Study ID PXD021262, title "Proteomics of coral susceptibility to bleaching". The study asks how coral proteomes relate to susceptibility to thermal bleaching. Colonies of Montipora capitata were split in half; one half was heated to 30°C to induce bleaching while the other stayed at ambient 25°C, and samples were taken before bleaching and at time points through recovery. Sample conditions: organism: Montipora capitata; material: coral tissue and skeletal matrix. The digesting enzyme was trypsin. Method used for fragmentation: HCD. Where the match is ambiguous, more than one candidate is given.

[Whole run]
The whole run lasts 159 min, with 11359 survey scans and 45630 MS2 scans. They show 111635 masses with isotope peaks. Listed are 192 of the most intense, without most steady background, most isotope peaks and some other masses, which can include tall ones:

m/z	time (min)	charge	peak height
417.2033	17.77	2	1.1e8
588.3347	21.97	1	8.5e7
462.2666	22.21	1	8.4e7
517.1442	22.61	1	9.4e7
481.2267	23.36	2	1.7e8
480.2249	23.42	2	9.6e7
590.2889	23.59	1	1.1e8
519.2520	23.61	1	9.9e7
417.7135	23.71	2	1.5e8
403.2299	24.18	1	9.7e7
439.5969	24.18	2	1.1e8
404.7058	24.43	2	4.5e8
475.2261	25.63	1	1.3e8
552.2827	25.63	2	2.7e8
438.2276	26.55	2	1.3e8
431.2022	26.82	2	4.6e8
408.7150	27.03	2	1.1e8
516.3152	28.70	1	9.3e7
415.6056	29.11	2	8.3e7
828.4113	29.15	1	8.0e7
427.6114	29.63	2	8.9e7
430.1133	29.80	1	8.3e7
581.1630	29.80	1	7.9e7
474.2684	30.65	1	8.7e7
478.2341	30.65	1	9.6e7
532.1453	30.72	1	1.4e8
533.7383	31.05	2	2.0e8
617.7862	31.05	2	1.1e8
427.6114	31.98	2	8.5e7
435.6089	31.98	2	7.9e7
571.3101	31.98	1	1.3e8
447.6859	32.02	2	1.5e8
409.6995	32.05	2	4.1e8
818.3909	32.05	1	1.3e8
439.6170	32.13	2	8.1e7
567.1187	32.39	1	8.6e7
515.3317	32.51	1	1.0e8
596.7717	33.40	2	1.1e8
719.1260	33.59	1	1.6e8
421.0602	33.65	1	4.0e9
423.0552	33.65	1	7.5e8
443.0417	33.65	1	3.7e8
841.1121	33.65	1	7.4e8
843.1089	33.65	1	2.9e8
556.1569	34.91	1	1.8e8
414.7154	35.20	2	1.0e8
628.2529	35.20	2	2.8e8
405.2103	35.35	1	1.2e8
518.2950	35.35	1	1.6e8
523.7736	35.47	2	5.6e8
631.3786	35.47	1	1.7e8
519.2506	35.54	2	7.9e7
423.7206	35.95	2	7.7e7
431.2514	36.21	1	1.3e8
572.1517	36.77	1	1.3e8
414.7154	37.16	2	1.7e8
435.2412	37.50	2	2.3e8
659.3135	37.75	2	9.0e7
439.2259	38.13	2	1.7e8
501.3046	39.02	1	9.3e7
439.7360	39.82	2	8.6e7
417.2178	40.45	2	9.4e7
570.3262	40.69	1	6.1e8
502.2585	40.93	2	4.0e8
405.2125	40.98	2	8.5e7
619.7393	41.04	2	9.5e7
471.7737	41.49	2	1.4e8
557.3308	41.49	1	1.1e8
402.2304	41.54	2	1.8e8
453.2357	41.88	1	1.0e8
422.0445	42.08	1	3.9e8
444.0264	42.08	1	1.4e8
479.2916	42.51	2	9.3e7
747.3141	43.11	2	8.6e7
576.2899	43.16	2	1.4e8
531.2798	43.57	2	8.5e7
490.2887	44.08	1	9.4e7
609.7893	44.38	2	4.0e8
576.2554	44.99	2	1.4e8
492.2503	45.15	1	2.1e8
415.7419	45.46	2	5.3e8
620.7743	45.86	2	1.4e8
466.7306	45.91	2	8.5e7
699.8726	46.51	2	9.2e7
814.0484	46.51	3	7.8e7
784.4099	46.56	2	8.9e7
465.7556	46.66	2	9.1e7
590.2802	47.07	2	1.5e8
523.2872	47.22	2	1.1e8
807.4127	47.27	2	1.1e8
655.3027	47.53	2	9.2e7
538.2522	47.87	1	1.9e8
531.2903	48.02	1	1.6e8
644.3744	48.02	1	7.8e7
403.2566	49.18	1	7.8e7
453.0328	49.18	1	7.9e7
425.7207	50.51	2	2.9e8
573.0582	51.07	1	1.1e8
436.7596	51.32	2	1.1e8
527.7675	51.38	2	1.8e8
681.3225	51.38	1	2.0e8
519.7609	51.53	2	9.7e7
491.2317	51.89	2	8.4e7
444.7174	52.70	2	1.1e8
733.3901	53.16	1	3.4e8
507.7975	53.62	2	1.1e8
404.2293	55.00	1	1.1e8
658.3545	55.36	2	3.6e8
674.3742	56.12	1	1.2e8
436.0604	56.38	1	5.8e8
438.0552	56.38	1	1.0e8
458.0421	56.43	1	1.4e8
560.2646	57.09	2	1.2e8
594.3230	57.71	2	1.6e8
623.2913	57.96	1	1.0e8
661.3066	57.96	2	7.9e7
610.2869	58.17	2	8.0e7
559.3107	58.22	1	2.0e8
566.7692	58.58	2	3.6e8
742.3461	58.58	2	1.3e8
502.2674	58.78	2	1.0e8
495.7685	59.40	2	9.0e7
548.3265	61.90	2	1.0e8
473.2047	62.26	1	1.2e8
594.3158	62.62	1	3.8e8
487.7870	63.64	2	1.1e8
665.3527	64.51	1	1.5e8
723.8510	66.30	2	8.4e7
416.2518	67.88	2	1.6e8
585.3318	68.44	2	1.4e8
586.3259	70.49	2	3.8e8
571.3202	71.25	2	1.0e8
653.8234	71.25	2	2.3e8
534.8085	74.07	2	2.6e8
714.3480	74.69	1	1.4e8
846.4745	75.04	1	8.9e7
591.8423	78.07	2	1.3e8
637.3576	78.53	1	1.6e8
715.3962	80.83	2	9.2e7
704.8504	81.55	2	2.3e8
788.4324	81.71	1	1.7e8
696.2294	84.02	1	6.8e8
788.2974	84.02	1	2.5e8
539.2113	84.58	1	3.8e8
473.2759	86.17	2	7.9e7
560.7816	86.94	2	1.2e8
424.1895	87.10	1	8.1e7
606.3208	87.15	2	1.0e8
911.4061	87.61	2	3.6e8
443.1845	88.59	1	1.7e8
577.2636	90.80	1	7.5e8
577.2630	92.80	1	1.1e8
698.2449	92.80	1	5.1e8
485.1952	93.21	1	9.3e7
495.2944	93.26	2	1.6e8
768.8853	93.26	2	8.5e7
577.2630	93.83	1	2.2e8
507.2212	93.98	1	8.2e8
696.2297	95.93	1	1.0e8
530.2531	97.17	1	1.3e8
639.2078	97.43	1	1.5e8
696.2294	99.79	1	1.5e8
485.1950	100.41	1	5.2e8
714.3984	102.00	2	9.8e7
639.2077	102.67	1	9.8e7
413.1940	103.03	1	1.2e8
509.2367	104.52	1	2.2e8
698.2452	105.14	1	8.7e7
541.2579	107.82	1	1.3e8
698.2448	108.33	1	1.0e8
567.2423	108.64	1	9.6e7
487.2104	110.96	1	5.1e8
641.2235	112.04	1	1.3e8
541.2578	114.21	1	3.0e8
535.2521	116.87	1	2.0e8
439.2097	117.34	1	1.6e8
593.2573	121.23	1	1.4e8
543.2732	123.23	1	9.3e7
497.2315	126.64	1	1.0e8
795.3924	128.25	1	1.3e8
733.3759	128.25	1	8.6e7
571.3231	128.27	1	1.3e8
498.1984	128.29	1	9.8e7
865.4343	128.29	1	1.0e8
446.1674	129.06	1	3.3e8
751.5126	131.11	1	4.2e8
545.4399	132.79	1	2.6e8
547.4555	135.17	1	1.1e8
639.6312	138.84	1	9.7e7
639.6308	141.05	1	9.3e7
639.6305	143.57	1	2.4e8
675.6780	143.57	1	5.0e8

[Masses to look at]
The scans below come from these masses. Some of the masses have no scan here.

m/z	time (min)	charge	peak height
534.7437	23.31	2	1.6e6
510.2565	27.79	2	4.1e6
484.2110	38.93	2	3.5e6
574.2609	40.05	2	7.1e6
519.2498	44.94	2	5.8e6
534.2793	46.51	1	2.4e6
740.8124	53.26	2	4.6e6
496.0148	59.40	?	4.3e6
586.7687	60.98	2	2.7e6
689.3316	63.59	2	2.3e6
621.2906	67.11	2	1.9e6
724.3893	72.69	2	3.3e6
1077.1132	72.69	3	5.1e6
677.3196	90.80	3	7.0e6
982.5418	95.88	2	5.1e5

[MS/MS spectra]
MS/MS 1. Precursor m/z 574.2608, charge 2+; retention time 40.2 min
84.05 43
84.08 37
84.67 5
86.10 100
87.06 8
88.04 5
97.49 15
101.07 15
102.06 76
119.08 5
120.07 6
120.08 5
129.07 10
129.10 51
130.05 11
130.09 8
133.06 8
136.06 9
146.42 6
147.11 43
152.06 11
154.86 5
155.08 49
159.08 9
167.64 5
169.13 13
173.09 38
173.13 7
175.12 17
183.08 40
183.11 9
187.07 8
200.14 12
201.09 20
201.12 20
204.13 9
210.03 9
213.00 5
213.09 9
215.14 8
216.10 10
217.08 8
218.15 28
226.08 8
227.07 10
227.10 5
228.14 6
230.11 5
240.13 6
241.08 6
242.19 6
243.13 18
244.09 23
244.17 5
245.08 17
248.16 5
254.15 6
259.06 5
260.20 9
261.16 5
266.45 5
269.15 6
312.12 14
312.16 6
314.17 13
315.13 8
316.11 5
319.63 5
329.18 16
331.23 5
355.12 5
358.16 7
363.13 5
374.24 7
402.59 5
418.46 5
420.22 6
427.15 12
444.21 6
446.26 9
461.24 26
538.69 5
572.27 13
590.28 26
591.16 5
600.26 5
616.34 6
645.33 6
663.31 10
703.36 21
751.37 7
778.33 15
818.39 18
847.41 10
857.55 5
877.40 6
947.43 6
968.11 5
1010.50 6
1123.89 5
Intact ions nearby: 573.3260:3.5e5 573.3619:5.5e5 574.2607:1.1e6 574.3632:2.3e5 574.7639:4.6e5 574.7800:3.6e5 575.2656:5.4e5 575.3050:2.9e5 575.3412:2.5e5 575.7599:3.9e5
Sequence: EAEDLENEAK
ID confidence: 99%
Marked peaks: 86.10 -> imm L/I, 102.06 -> a1, 129.10 -> y1-H2O, 147.11 -> y1, 84.05 -> imm E-H2O, 183.08 -> b2-H2O, 173.09 -> a2, 84.08 -> imm K-NH3, 218.15 -> y2, 590.28 -> y5, 461.24 -> y4, 244.09 -> int EN, 703.36 -> y6, 201.09 -> b2, 201.12 -> y2-NH3, 243.13 -> int LE, 818.39 -> y7, 245.08 -> int ED, 329.18 -> y3-H2O, 312.12 -> b3-H2O, 572.27 -> y5-H2O, 200.14 -> y2-H2O, 427.15 -> b4-H2O, 227.07 -> int ED-H2O, 216.10 -> int EN-CO, 226.08 -> int EN-H2O, 215.14 -> int LE-CO, 130.09 -> y1-NH3, 315.13 -> int NEA, 217.08 -> int ED-CO, 87.06 -> imm N, 358.16 -> int EDL, 947.43 -> y8, 444.21 -> y4-NH3, 88.04 -> imm D, 316.11 -> int AED

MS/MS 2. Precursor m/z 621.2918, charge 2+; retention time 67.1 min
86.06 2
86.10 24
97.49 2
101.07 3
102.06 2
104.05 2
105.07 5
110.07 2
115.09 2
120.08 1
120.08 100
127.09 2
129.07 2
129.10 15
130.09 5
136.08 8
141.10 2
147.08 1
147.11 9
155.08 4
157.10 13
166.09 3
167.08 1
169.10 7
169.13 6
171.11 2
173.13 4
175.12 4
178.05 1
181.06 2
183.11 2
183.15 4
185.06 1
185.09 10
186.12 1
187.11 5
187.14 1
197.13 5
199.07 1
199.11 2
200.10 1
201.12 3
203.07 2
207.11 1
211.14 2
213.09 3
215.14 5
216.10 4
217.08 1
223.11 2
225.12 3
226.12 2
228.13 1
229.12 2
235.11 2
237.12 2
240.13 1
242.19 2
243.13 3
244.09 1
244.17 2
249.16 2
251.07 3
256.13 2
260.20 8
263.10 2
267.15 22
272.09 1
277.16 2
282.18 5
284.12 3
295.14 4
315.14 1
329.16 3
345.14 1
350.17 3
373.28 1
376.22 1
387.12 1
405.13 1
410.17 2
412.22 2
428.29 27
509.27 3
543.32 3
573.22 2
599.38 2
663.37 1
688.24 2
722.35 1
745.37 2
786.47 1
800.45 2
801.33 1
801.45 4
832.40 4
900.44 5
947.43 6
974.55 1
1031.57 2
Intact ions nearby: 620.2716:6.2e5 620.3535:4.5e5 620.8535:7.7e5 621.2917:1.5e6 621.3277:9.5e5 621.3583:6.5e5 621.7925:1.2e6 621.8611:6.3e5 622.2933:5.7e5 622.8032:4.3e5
Sequence: FFDSSDDPALK
ID confidence: 99%
Marked peaks: 120.08 -> imm F, 428.29 -> y4, 86.10 -> imm L/I, 267.15 -> a2, 129.10 -> y1-H2O, 185.09 -> int DP-CO, 147.11 -> y1, 260.20 -> y2, 169.10 -> int PA, 947.43 -> y9, 282.18 -> int PAL, 130.09 -> y1-NH3, 832.40 -> y8, 295.14 -> b2, 213.09 -> int DP, 284.12 -> int DPA, 543.32 -> y5, 203.07 -> int DS, 263.10 -> int FD, 235.11 -> int FD-CO, 410.17 -> b3, 242.19 -> y2-H2O, 141.10 -> int PA-CO, 745.37 -> y7, 185.06 -> int DS-H2O, 405.13 -> int DSSD

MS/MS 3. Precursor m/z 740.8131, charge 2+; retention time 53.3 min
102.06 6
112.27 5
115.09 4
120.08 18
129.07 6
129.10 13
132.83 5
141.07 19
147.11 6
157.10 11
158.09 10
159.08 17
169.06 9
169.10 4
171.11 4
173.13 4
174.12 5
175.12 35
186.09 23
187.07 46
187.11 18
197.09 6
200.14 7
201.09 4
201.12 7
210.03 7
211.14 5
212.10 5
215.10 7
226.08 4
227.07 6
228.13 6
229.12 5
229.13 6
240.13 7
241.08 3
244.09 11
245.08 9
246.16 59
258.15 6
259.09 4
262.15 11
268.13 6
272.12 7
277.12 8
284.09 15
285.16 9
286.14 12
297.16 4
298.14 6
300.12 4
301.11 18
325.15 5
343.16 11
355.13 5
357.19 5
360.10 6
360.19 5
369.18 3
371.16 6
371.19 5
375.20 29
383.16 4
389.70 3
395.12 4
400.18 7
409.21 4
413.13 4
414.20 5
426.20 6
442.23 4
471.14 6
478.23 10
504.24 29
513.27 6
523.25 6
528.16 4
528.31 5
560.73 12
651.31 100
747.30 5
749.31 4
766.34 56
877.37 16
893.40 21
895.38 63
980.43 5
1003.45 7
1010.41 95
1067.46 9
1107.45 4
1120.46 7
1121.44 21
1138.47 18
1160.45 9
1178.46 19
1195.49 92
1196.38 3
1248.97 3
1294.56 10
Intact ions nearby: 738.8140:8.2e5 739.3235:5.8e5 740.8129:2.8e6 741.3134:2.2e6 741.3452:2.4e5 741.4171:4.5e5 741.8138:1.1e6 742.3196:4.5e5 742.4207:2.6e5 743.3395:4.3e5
Sequence: ADVGQDEDFEEAR
ID confidence: 99%
Marked peaks: 651.31 -> y5, 1010.41 -> y8, 1195.49 -> y10, 895.38 -> y7, 246.16 -> y2, 766.34 -> y6, 187.07 -> b2, 175.12 -> y1, 375.20 -> y3, 504.24 -> y4, 186.09 -> int GQ, 1121.44 -> y9-NH3, 1178.46 -> y10-NH3, 120.08 -> imm F, 187.11 -> int DV-CO, 1138.47 -> y9, 301.11 -> int GQD, 159.08 -> a2, 877.37 -> y7-H2O, 129.10 -> int VG-CO, 286.14 -> b3, 560.73 -> y9-H2O^2, 157.10 -> int VG, 343.16 -> b4, 244.09 -> int QD, 1294.56 -> y11, 158.09 -> y1-NH3, 245.08 -> int DE, 285.16 -> int VGQ, 169.06 -> b2-H2O, 277.12 -> int FE, 272.12 -> int DVG, 1120.46 -> y9-H2O, 215.10 -> int DV, 400.18 -> int DVGQ, 102.06 -> imm E, 268.13 -> b3-H2O, 360.10 -> int DED, 229.13 -> y2-NH3, 227.07 -> int DE-H2O, 258.15 -> a3, 357.19 -> y3-H2O, 325.15 -> b4-H2O, 259.09 -> int EE, 749.31 -> y6-NH3, 201.09 -> int EA, 241.08 -> int EE-H2O

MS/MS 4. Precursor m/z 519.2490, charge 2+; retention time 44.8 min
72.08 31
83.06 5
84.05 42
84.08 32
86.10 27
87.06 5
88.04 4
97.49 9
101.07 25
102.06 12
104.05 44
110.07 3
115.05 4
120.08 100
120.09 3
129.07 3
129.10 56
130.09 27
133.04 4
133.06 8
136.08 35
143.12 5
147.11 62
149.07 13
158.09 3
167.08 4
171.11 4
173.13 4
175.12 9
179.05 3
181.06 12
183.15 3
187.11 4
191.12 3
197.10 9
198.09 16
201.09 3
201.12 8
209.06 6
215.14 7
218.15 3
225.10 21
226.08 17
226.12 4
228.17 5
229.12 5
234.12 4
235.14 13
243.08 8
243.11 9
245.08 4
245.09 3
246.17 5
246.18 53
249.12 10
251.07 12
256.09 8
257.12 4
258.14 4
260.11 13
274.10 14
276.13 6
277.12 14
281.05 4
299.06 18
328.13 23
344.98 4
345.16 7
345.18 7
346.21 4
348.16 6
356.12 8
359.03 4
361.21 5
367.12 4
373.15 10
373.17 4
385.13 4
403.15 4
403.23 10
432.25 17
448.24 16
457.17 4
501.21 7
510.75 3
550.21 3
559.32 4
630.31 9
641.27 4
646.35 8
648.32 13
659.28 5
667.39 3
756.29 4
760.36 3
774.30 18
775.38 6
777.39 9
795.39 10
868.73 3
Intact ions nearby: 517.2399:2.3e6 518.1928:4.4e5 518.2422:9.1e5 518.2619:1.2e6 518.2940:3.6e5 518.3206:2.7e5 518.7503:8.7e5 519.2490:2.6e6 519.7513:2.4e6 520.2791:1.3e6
Sequence: MQMSGVGGAAK with an M+1 precursor
ID confidence: 90%
Marked peaks: 147.11 -> y1, 129.10 -> y1-H2O, 104.05 -> imm M, 84.05 -> imm Q-NH3, 84.08 -> imm K-NH3, 72.08 -> imm V, 130.09 -> y1-NH3, 101.07 -> imm Q, 260.11 -> b2, 403.23 -> y5, 777.39 -> y9, 201.12 -> y2-NH3, 646.35 -> y8, 243.08 -> b2-NH3, 346.21 -> y4, 559.32 -> y7, 257.12 -> int GGAA, 218.15 -> y2

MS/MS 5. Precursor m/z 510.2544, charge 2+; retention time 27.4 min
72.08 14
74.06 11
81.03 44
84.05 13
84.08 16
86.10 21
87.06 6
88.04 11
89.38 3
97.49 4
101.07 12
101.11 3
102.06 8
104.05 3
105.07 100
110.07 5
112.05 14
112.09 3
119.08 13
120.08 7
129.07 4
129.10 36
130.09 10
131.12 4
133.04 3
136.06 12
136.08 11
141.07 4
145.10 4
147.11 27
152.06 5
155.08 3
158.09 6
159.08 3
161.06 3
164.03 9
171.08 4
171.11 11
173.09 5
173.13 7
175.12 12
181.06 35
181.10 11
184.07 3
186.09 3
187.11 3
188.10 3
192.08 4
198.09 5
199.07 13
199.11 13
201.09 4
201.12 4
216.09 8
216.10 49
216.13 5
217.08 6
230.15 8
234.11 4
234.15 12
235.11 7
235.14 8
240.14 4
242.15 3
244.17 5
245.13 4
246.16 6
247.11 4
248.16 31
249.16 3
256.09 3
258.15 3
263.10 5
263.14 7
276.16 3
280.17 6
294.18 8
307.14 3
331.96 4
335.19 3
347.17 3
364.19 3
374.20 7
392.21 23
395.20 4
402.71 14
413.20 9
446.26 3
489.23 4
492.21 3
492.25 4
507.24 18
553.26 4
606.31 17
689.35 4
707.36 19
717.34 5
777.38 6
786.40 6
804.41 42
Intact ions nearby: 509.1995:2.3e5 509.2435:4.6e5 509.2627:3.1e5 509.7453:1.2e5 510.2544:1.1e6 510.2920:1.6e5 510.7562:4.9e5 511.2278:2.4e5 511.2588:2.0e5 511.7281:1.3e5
Sequence: SQPTVDGTSK
ID confidence: 99%
Marked peaks: 216.10 -> b2, 804.41 -> y8, 129.10 -> y1-H2O, 147.11 -> y1, 392.21 -> y4, 707.36 -> y7, 507.24 -> y5, 606.31 -> y6, 84.08 -> imm K-NH3, 402.71 -> y8^2, 72.08 -> imm V, 199.07 -> b2-NH3, 84.05 -> imm Q-NH3, 234.15 -> y2, 101.07 -> imm Q, 74.06 -> imm T, 88.04 -> imm D, 130.09 -> y1-NH3, 413.20 -> int PTVD, 374.20 -> y4-H2O, 786.40 -> y8-H2O, 198.09 -> b2-H2O, 216.13 -> y2-H2O, 489.23 -> y5-H2O, 689.35 -> y7-H2O, 188.10 -> a2, 101.11 -> imm K, 335.19 -> y3

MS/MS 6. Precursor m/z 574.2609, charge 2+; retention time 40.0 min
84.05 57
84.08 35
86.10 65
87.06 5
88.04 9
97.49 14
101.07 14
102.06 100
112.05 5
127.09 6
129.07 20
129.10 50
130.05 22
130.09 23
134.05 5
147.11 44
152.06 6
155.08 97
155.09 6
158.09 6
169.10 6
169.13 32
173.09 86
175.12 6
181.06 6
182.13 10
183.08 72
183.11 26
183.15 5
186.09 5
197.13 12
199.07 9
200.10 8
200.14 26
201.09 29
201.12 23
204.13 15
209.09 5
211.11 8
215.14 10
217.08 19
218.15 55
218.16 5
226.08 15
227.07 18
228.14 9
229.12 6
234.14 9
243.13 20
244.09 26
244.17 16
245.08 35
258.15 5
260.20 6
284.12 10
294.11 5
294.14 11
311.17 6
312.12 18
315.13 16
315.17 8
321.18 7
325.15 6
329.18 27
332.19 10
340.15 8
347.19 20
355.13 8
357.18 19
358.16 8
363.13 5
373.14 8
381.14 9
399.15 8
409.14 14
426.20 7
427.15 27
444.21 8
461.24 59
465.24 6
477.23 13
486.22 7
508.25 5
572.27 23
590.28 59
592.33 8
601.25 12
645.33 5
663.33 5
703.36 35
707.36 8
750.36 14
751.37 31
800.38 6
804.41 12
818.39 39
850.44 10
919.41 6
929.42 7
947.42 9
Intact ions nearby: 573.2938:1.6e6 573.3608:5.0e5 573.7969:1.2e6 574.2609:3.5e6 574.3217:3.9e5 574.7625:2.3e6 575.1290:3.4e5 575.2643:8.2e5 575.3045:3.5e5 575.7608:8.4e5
The same precursor as scan 1 and at about the same time. Shared peaks include scan 1's b2, y1, y2, y4, y5, y6 and y7.
Sequence: EAEDLENEAK
ID confidence: 99%
Marked peaks: 102.06 -> a1, 173.09 -> a2, 183.08 -> b2-H2O, 86.10 -> imm L/I, 590.28 -> y5, 461.24 -> y4, 84.05 -> imm E-H2O, 218.15 -> y2, 129.10 -> y1-H2O, 147.11 -> y1, 818.39 -> y7, 245.08 -> int ED, 703.36 -> y6, 84.08 -> imm K-NH3, 201.09 -> b2, 329.18 -> y3-H2O, 427.15 -> b4-H2O, 244.09 -> int EN, 200.14 -> y2-H2O, 201.12 -> y2-NH3, 572.27 -> y5-H2O, 130.09 -> y1-NH3, 347.19 -> y3, 243.13 -> int LE, 357.18 -> int LEN, 217.08 -> int ED-CO, 312.12 -> b3-H2O, 227.07 -> int ED-H2O, 315.13 -> int NEA, 226.08 -> int EN-H2O, 215.14 -> int LE-CO, 88.04 -> imm D, 444.21 -> y4-NH3, 373.14 -> int ENE, 358.16 -> int EDL, 340.15 -> int EDL-H2O, 355.13 -> int ENE-H2O, 929.42 -> y8-H2O, 486.22 -> int LENE, 229.12 -> int DL, 800.38 -> y7-H2O, 87.06 -> imm N

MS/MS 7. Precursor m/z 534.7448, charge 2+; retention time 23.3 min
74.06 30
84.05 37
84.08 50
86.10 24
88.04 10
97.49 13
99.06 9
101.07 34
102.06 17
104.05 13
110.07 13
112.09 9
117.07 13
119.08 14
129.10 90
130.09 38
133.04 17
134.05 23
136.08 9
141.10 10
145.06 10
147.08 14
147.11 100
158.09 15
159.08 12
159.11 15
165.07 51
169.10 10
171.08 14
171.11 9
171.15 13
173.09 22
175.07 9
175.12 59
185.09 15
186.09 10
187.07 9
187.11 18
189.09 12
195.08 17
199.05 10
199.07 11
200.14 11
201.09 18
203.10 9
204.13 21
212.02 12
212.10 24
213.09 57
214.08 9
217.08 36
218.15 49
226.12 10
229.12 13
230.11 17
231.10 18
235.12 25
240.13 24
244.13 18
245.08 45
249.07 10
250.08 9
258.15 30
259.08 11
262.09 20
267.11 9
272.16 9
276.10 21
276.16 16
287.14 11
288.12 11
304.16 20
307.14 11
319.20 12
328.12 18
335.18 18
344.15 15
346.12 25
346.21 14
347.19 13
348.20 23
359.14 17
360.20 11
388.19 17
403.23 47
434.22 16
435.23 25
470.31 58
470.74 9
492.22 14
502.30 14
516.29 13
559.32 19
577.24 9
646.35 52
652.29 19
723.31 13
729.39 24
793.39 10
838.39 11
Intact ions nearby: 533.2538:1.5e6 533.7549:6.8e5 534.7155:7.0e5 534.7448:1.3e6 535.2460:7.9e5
Sequence: M(ox)QM(ox)SGVGGAAK
ID confidence: 99%
Marked peaks: 147.11 -> y1, 129.10 -> y1-H2O, 646.35 -> y8, 84.08 -> imm K-NH3, 218.15 -> y2, 403.23 -> y5, 130.09 -> y1-NH3, 84.05 -> imm Q-NH3, 101.07 -> imm Q, 212.10 -> b2-CH4SO, 729.39 -> y9-CH4SO, 276.10 -> b2, 559.32 -> y7, 244.13 -> int SGV, 388.19 -> y9-H2O^2, 359.14 -> b3-CH4SO, 346.21 -> y4, 502.30 -> y6, 104.05 -> imm M, 200.14 -> y2-H2O, 259.08 -> b2-NH3, 186.09 -> int GGA, 793.39 -> y9, 226.12 -> int SGV-H2O, 272.16 -> y3-NH3

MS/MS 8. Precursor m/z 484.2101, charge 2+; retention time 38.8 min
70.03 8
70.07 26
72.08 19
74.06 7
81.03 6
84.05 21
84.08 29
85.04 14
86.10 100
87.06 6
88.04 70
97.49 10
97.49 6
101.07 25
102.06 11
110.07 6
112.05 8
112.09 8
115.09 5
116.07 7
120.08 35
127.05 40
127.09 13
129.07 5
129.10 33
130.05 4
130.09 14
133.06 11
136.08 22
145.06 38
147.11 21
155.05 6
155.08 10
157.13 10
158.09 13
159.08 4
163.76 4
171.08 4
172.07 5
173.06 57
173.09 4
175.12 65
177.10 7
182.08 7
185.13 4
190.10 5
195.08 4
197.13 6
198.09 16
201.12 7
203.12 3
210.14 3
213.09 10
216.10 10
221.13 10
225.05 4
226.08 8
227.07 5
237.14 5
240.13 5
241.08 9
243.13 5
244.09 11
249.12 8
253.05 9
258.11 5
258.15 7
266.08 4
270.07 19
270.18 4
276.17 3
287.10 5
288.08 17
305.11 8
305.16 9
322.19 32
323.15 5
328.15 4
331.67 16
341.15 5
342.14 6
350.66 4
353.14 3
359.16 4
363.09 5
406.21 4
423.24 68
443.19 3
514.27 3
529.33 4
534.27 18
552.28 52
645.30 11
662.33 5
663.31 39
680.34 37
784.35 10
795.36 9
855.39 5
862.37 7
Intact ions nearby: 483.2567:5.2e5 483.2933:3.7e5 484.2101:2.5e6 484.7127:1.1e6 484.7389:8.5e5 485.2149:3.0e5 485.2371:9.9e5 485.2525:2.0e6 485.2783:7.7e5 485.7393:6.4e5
Sequence: DGDQETFR
ID confidence: 99%
Marked peaks: 88.04 -> a1, 423.24 -> y3, 175.12 -> y1, 173.06 -> b2, 552.28 -> y4, 663.31 -> y5-NH3, 145.06 -> a2, 680.34 -> y5, 120.08 -> imm F, 322.19 -> y2, 101.07 -> imm Q, 84.05 -> imm E-H2O, 270.07 -> b3-H2O, 534.27 -> y4-H2O, 288.08 -> b3, 331.67 -> y5-H2O^2, 158.09 -> y1-NH3, 102.06 -> imm E, 244.09 -> int DQ, 216.10 -> int DQ-CO, 221.13 -> int TF-CO, 305.16 -> y2-NH3, 795.36 -> y6, 112.09 -> imm R-NH3, 249.12 -> int TF, 74.06 -> imm T, 155.05 -> b2-H2O, 258.11 -> int QE, 341.15 -> int QET-H2O, 662.33 -> y5-H2O, 406.21 -> y3-NH3, 359.16 -> int QET

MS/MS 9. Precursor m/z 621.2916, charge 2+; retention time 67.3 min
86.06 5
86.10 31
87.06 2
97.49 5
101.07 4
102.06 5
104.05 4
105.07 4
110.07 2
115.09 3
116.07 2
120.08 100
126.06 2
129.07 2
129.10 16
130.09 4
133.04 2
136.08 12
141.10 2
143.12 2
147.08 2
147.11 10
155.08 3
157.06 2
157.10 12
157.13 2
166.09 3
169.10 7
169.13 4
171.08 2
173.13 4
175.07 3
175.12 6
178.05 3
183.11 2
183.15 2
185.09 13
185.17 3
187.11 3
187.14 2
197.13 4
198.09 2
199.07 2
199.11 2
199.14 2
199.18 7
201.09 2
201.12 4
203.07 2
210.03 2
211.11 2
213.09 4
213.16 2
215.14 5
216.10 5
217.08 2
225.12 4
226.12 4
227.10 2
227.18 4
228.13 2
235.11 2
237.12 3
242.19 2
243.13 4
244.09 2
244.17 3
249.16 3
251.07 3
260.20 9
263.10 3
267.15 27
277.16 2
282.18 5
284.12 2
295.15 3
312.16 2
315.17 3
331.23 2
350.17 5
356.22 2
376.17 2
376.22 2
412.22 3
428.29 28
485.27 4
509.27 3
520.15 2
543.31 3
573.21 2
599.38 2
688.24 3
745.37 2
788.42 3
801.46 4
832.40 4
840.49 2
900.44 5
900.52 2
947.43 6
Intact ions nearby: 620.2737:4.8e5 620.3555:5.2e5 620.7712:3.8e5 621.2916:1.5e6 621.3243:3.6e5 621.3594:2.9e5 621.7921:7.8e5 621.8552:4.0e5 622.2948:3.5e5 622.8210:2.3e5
The same precursor as scan 2 and at about the same time. Shared peaks include scan 2's b2, y1, y2, y4, y5, y7, y8 and y9.
Sequence: FFDSSDDPALK
ID confidence: 99%
Marked peaks: 120.08 -> imm F, 86.10 -> imm L/I, 428.29 -> y4, 267.15 -> a2, 129.10 -> y1-H2O, 185.09 -> int DP-CO, 147.11 -> y1, 260.20 -> y2, 169.10 -> int PA, 947.43 -> y9, 282.18 -> int PAL, 213.09 -> int DP, 130.09 -> y1-NH3, 832.40 -> y8, 295.15 -> b2, 175.07 -> int SS, 263.10 -> int FD, 543.31 -> y5, 235.11 -> int FD-CO, 284.12 -> int DPA, 242.19 -> y2-H2O, 141.10 -> int PA-CO, 147.08 -> int SS-CO, 203.07 -> int DS, 331.23 -> y3, 745.37 -> y7, 157.06 -> int SS-H2O

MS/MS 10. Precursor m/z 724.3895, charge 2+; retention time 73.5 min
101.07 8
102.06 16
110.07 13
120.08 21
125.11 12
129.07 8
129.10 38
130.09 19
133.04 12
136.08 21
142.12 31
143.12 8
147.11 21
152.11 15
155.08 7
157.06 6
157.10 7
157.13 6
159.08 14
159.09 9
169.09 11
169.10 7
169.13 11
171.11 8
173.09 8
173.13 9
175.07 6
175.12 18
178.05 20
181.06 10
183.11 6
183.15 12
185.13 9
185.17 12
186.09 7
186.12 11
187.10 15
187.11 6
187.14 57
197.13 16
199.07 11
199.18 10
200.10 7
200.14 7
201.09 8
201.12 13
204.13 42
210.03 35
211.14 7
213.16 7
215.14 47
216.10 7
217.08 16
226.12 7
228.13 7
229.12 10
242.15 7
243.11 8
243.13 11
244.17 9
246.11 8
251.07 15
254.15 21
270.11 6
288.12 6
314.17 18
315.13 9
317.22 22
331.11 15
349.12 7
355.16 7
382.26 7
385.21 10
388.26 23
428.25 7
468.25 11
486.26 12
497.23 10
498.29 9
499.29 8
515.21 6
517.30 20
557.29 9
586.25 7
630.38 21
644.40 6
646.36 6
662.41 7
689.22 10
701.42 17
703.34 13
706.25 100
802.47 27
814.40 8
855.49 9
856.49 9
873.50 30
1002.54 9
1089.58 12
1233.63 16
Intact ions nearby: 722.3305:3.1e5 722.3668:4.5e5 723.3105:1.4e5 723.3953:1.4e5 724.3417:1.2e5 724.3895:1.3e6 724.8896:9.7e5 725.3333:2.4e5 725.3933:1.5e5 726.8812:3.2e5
Sequence: LTGSSEATAIEAIGK
ID confidence: 99%
Marked peaks: 187.14 -> a2, 215.14 -> b2, 204.13 -> y2, 129.10 -> y1-H2O, 873.50 -> y9, 802.47 -> y8, 388.26 -> y4, 317.22 -> y3, 254.15 -> b3-H2O, 630.38 -> y6, 147.11 -> y1, 517.30 -> y5, 130.09 -> y1-NH3, 314.17 -> int AIE, 701.42 -> y7, 197.13 -> b2-H2O, 102.06 -> imm E, 1233.63 -> y13, 1089.58 -> y11, 186.12 -> y2-H2O, 385.21 -> int AIEA, 856.49 -> y9-H2O+i, 244.17 -> a3, 855.49 -> y9-H2O, 1002.54 -> y10, 499.29 -> y5-H2O, 246.11 -> int TGS, 242.15 -> int AIG, 428.25 -> y9-H2O^2, 270.11 -> int SEA-H2O, 187.11 -> y2-NH3, 288.12 -> int SEA

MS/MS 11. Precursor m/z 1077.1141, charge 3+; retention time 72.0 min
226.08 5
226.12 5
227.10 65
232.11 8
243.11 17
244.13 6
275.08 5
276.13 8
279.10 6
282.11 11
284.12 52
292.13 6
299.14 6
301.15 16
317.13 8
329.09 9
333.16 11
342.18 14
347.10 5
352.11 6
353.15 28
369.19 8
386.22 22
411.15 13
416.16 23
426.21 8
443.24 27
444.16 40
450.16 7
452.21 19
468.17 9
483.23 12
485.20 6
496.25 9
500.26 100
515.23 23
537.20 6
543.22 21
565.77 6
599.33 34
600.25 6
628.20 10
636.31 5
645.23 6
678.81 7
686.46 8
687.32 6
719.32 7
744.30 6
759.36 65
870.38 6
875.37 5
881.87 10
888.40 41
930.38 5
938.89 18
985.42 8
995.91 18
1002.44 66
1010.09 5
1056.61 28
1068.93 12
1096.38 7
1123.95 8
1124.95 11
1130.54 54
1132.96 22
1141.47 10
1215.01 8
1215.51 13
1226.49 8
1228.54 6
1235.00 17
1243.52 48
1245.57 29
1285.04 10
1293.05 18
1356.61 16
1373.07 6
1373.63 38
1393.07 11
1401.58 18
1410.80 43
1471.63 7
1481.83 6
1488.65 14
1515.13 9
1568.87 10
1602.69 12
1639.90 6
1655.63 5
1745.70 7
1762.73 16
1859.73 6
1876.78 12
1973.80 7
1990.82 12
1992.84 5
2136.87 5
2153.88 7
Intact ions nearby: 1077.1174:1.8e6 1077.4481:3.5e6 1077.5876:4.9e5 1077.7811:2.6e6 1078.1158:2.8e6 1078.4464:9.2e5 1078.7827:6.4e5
Sequence: LLC(cam)DPESFVEYDM(ox)FVEHNC(cam)TEFGMED
ID confidence: 40%
Not ruled out: PVC(cam)RSTC(cam)C(cam)VPIPSC(cam)C(cam)APASTC(cam)QPSC(cam)C(cam)R with an M+1 precursor, probability 5%
Marked peaks for the leading candidate: 1243.52 -> b20-NH3^2, 1762.73 -> b14, 1990.82 -> b16, 369.19 -> b3-H2O

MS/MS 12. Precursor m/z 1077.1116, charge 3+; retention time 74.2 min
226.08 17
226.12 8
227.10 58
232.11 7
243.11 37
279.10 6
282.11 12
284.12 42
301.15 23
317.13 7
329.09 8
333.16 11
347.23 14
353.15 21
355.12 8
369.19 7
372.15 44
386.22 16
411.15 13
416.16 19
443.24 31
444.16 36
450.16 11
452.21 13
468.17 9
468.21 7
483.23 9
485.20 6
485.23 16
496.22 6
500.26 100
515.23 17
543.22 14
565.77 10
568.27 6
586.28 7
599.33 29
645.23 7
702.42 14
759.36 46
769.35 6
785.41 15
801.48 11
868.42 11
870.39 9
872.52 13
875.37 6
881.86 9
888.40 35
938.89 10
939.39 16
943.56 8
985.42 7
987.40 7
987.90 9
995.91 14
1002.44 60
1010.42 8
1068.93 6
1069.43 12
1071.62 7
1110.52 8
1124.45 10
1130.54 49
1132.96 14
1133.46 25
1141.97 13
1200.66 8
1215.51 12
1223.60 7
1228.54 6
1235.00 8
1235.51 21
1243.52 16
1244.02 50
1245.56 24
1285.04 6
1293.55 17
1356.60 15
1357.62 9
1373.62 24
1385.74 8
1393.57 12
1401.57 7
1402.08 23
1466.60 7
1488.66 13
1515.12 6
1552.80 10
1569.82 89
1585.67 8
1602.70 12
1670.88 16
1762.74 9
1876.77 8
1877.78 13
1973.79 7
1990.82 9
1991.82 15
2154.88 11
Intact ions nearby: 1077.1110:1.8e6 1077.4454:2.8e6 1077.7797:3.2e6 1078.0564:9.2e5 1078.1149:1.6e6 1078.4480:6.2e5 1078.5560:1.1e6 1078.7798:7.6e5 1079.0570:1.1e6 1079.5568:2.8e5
Sequence: LLC(cam)DPESFVEYDM(ox)FVEHNC(cam)TEFGMED
ID confidence: 35%
Not ruled out: ESDPNYDGM(ox)WYDQPC(cam)SSEKKYIC(cam)ENP with an M+1 precursor, probability 20%; LLC(cam)DPESFVEYDMFVEHNC(cam)TEFGM(ox)ED, probability 5%
Marked peaks for the leading candidate: 1243.52 -> b20-NH3^2, 1991.82 -> b16+i, 1990.82 -> b16, 1762.74 -> b14

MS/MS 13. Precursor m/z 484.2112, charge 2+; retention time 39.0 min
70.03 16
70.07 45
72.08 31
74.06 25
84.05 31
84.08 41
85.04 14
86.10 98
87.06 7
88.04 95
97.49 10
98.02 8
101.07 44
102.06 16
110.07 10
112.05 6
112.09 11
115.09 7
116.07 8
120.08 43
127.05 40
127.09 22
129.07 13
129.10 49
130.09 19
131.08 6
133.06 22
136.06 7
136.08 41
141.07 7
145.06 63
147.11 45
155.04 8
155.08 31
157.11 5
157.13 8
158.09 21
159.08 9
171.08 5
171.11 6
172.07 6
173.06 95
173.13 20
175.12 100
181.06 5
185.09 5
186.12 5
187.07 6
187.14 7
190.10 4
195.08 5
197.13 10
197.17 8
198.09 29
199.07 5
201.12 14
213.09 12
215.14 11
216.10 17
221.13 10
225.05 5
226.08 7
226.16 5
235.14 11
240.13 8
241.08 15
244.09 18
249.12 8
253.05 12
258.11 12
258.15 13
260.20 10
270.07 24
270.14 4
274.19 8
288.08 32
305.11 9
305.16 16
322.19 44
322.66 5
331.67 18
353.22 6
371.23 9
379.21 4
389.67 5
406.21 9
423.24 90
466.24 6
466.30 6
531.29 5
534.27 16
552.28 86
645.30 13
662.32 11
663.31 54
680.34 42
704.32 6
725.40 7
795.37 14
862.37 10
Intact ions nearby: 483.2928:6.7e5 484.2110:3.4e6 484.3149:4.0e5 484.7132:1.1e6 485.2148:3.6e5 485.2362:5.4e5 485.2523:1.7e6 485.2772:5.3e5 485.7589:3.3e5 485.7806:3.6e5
Same precursor as scan 8 and at about the same time. The peaks in common include scan 8's b2, b3, y1, y2, y3, y4, y5 and y6.
Sequence: DGDQETFR
ID confidence: 99%
Marked peaks: 175.12 -> y1, 88.04 -> a1, 173.06 -> b2, 423.24 -> y3, 552.28 -> y4, 145.06 -> a2, 663.31 -> y5-NH3, 322.19 -> y2, 101.07 -> imm Q, 120.08 -> imm F, 680.34 -> y5, 288.08 -> b3, 84.05 -> imm E-H2O, 74.06 -> imm T, 270.07 -> b3-H2O, 158.09 -> y1-NH3, 244.09 -> int DQ, 331.67 -> y5-H2O^2, 216.10 -> int DQ-CO, 102.06 -> imm E, 305.16 -> y2-NH3, 534.27 -> y4-H2O, 795.37 -> y6, 258.11 -> int QE, 112.09 -> imm R-NH3, 662.32 -> y5-H2O, 221.13 -> int TF-CO, 406.21 -> y3-NH3, 249.12 -> int TF, 155.04 -> b2-H2O, 389.67 -> y6-NH3^2, 157.11 -> y1-H2O

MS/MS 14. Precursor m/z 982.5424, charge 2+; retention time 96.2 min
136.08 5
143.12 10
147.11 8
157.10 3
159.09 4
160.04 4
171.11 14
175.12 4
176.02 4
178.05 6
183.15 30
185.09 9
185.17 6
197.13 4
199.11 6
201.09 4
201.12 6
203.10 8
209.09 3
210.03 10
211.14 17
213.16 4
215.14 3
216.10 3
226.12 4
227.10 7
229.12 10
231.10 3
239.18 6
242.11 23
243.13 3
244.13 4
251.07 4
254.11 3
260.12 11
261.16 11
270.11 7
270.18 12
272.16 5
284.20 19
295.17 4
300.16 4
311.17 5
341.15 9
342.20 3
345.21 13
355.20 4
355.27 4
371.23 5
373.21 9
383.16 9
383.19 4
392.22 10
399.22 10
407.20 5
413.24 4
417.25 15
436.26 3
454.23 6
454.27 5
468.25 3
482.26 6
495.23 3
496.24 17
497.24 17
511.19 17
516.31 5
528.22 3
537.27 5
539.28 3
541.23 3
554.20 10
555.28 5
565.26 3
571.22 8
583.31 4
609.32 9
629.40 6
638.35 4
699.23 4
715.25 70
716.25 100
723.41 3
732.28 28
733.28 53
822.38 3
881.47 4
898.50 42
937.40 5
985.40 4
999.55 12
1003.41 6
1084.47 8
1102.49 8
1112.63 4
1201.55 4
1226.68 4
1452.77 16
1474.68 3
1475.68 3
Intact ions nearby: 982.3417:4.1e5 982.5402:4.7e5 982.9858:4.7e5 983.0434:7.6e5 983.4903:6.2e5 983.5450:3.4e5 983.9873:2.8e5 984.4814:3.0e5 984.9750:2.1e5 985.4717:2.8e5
Sequence: IGLVEPENLTPGDLVGVNK
ID confidence: 99%
Marked peaks: 898.50 -> y9, 284.20 -> b3, 1452.77 -> y14, 417.25 -> y4, 171.11 -> b2, 999.55 -> y10, 261.16 -> y2, 143.12 -> a2, 147.11 -> y1, 629.40 -> y6, 516.31 -> y5, 1112.63 -> y11, 244.13 -> y2-NH3, 881.47 -> y9-NH3, 1226.68 -> y12

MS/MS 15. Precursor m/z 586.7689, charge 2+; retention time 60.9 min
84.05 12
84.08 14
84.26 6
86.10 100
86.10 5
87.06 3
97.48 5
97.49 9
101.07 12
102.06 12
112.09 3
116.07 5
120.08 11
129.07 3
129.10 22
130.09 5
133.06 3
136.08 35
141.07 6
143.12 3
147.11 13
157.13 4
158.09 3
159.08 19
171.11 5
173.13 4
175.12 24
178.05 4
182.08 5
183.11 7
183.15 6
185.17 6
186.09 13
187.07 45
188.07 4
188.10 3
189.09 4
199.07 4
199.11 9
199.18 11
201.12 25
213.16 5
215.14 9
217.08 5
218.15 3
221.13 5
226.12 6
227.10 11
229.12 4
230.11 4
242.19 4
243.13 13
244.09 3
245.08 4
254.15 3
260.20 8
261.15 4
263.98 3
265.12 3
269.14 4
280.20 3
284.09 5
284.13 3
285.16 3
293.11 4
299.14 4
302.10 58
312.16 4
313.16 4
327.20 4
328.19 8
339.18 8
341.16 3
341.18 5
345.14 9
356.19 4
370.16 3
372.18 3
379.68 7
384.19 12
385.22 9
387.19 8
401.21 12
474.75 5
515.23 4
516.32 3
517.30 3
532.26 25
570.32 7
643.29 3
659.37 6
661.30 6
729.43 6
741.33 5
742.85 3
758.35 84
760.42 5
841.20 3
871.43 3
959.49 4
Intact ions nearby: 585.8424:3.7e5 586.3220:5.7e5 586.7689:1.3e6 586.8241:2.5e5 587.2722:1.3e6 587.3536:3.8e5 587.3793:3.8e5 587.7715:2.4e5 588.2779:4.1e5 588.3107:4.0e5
Sequence: GEDIPEMPER
ID confidence: 99%
Marked peaks: 86.10 -> imm L/I, 758.35 -> y6, 302.10 -> b3, 187.07 -> b2, 201.12 -> int DI-CO, 532.26 -> y4, 175.12 -> y1, 159.08 -> a2, 401.21 -> y3, 84.05 -> imm E-H2O, 384.19 -> y3-NH3, 102.06 -> imm E, 227.10 -> int PE, 199.11 -> int PE-CO, 379.68 -> y6^2, 661.30 -> y5, 217.08 -> int ED-CO, 284.09 -> b3-H2O, 741.33 -> y6-NH3, 229.12 -> int DI, 515.23 -> y4-NH3, 245.08 -> int ED, 643.29 -> y5-H2O, 158.09 -> y1-NH3, 112.09 -> imm R-NH3, 871.43 -> y7

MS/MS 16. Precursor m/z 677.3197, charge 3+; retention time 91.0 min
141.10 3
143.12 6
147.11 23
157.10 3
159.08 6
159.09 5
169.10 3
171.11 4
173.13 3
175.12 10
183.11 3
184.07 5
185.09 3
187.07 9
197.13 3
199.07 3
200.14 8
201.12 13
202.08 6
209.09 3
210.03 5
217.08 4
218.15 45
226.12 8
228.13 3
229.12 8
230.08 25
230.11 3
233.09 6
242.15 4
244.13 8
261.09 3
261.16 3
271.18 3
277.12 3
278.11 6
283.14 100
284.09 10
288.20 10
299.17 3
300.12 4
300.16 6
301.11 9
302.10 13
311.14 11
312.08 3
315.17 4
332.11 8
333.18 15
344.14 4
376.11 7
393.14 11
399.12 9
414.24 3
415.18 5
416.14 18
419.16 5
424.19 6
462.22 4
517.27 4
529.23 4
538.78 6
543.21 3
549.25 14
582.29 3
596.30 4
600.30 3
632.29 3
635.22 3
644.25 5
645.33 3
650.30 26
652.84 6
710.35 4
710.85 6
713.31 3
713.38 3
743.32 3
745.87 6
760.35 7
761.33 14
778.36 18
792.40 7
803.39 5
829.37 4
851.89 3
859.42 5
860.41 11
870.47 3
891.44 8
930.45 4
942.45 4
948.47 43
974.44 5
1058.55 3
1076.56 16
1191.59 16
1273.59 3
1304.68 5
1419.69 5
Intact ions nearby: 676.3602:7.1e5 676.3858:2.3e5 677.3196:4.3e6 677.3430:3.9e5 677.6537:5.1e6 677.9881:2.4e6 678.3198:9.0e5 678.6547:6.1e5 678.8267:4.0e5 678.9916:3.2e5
Sequence: FYNDADLDKGIQTSEDAK
ID confidence: 99%
Marked peaks: 283.14 -> a2, 218.15 -> y2, 948.47 -> y9, 650.30 -> y6, 230.08 -> int ND, 147.11 -> y1, 778.36 -> y7, 416.14 -> int NDAD, 1191.59 -> y11, 1076.56 -> y10, 333.18 -> y3, 549.25 -> y5, 761.33 -> y7-NH3, 302.10 -> int DAD, 201.12 -> y2-NH3, 311.14 -> b2, 393.14 -> int YND, 860.41 -> y16^2, 187.07 -> int DA, 301.11 -> int NDA, 244.13 -> int DK, 229.12 -> int DL, 332.11 -> int SED, 200.14 -> y2-H2O, 891.44 -> y8, 760.35 -> y7-H2O, 538.78 -> y10^2, 159.08 -> int DA-CO, 278.11 -> int YN, 202.08 -> int ND-CO, 745.87 -> y14^2, 143.12 -> int GI-CO, 652.84 -> y12^2, 300.16 -> int ADL, 710.85 -> y13^2+i, 415.18 -> int DADL, 1304.68 -> y12, 803.39 -> y15^2, 1419.69 -> y13, 462.22 -> y4, 315.17 -> y3-H2O, 217.08 -> int SE, 710.35 -> y13^2, 930.45 -> y9-H2O, 171.11 -> int GI, 242.15 -> int IQ, 344.14 -> int DLD, 596.30 -> y11^2, 414.24 -> int LDKG, 299.17 -> int GIQ, 851.89 -> y16-NH3^2, 230.11 -> int QT, 1058.55 -> y10-H2O, 632.29 -> y6-H2O, 199.07 -> int SE-H2O

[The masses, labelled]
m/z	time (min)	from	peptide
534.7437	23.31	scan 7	M(ox)QM(ox)SGVGGAAK
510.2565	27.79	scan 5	SQPTVDGTSK
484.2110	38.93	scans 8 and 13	DGDQETFR
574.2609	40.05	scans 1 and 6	EAEDLENEAK
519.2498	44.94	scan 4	MQMSGVGGAAK with an M+1 precursor
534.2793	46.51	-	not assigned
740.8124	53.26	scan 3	ADVGQDEDFEEAR
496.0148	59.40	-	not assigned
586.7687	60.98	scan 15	GEDIPEMPER
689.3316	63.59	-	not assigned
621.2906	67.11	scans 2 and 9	FFDSSDDPALK
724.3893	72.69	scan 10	LTGSSEATAIEAIGK
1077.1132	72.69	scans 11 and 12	LLC(cam)DPESFVEYDM(ox)FVEHNC(cam)TEFGMED (only a guess)
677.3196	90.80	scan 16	FYNDADLDKGIQTSEDAK
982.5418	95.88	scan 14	IGLVEPENLTPGDLVGVNK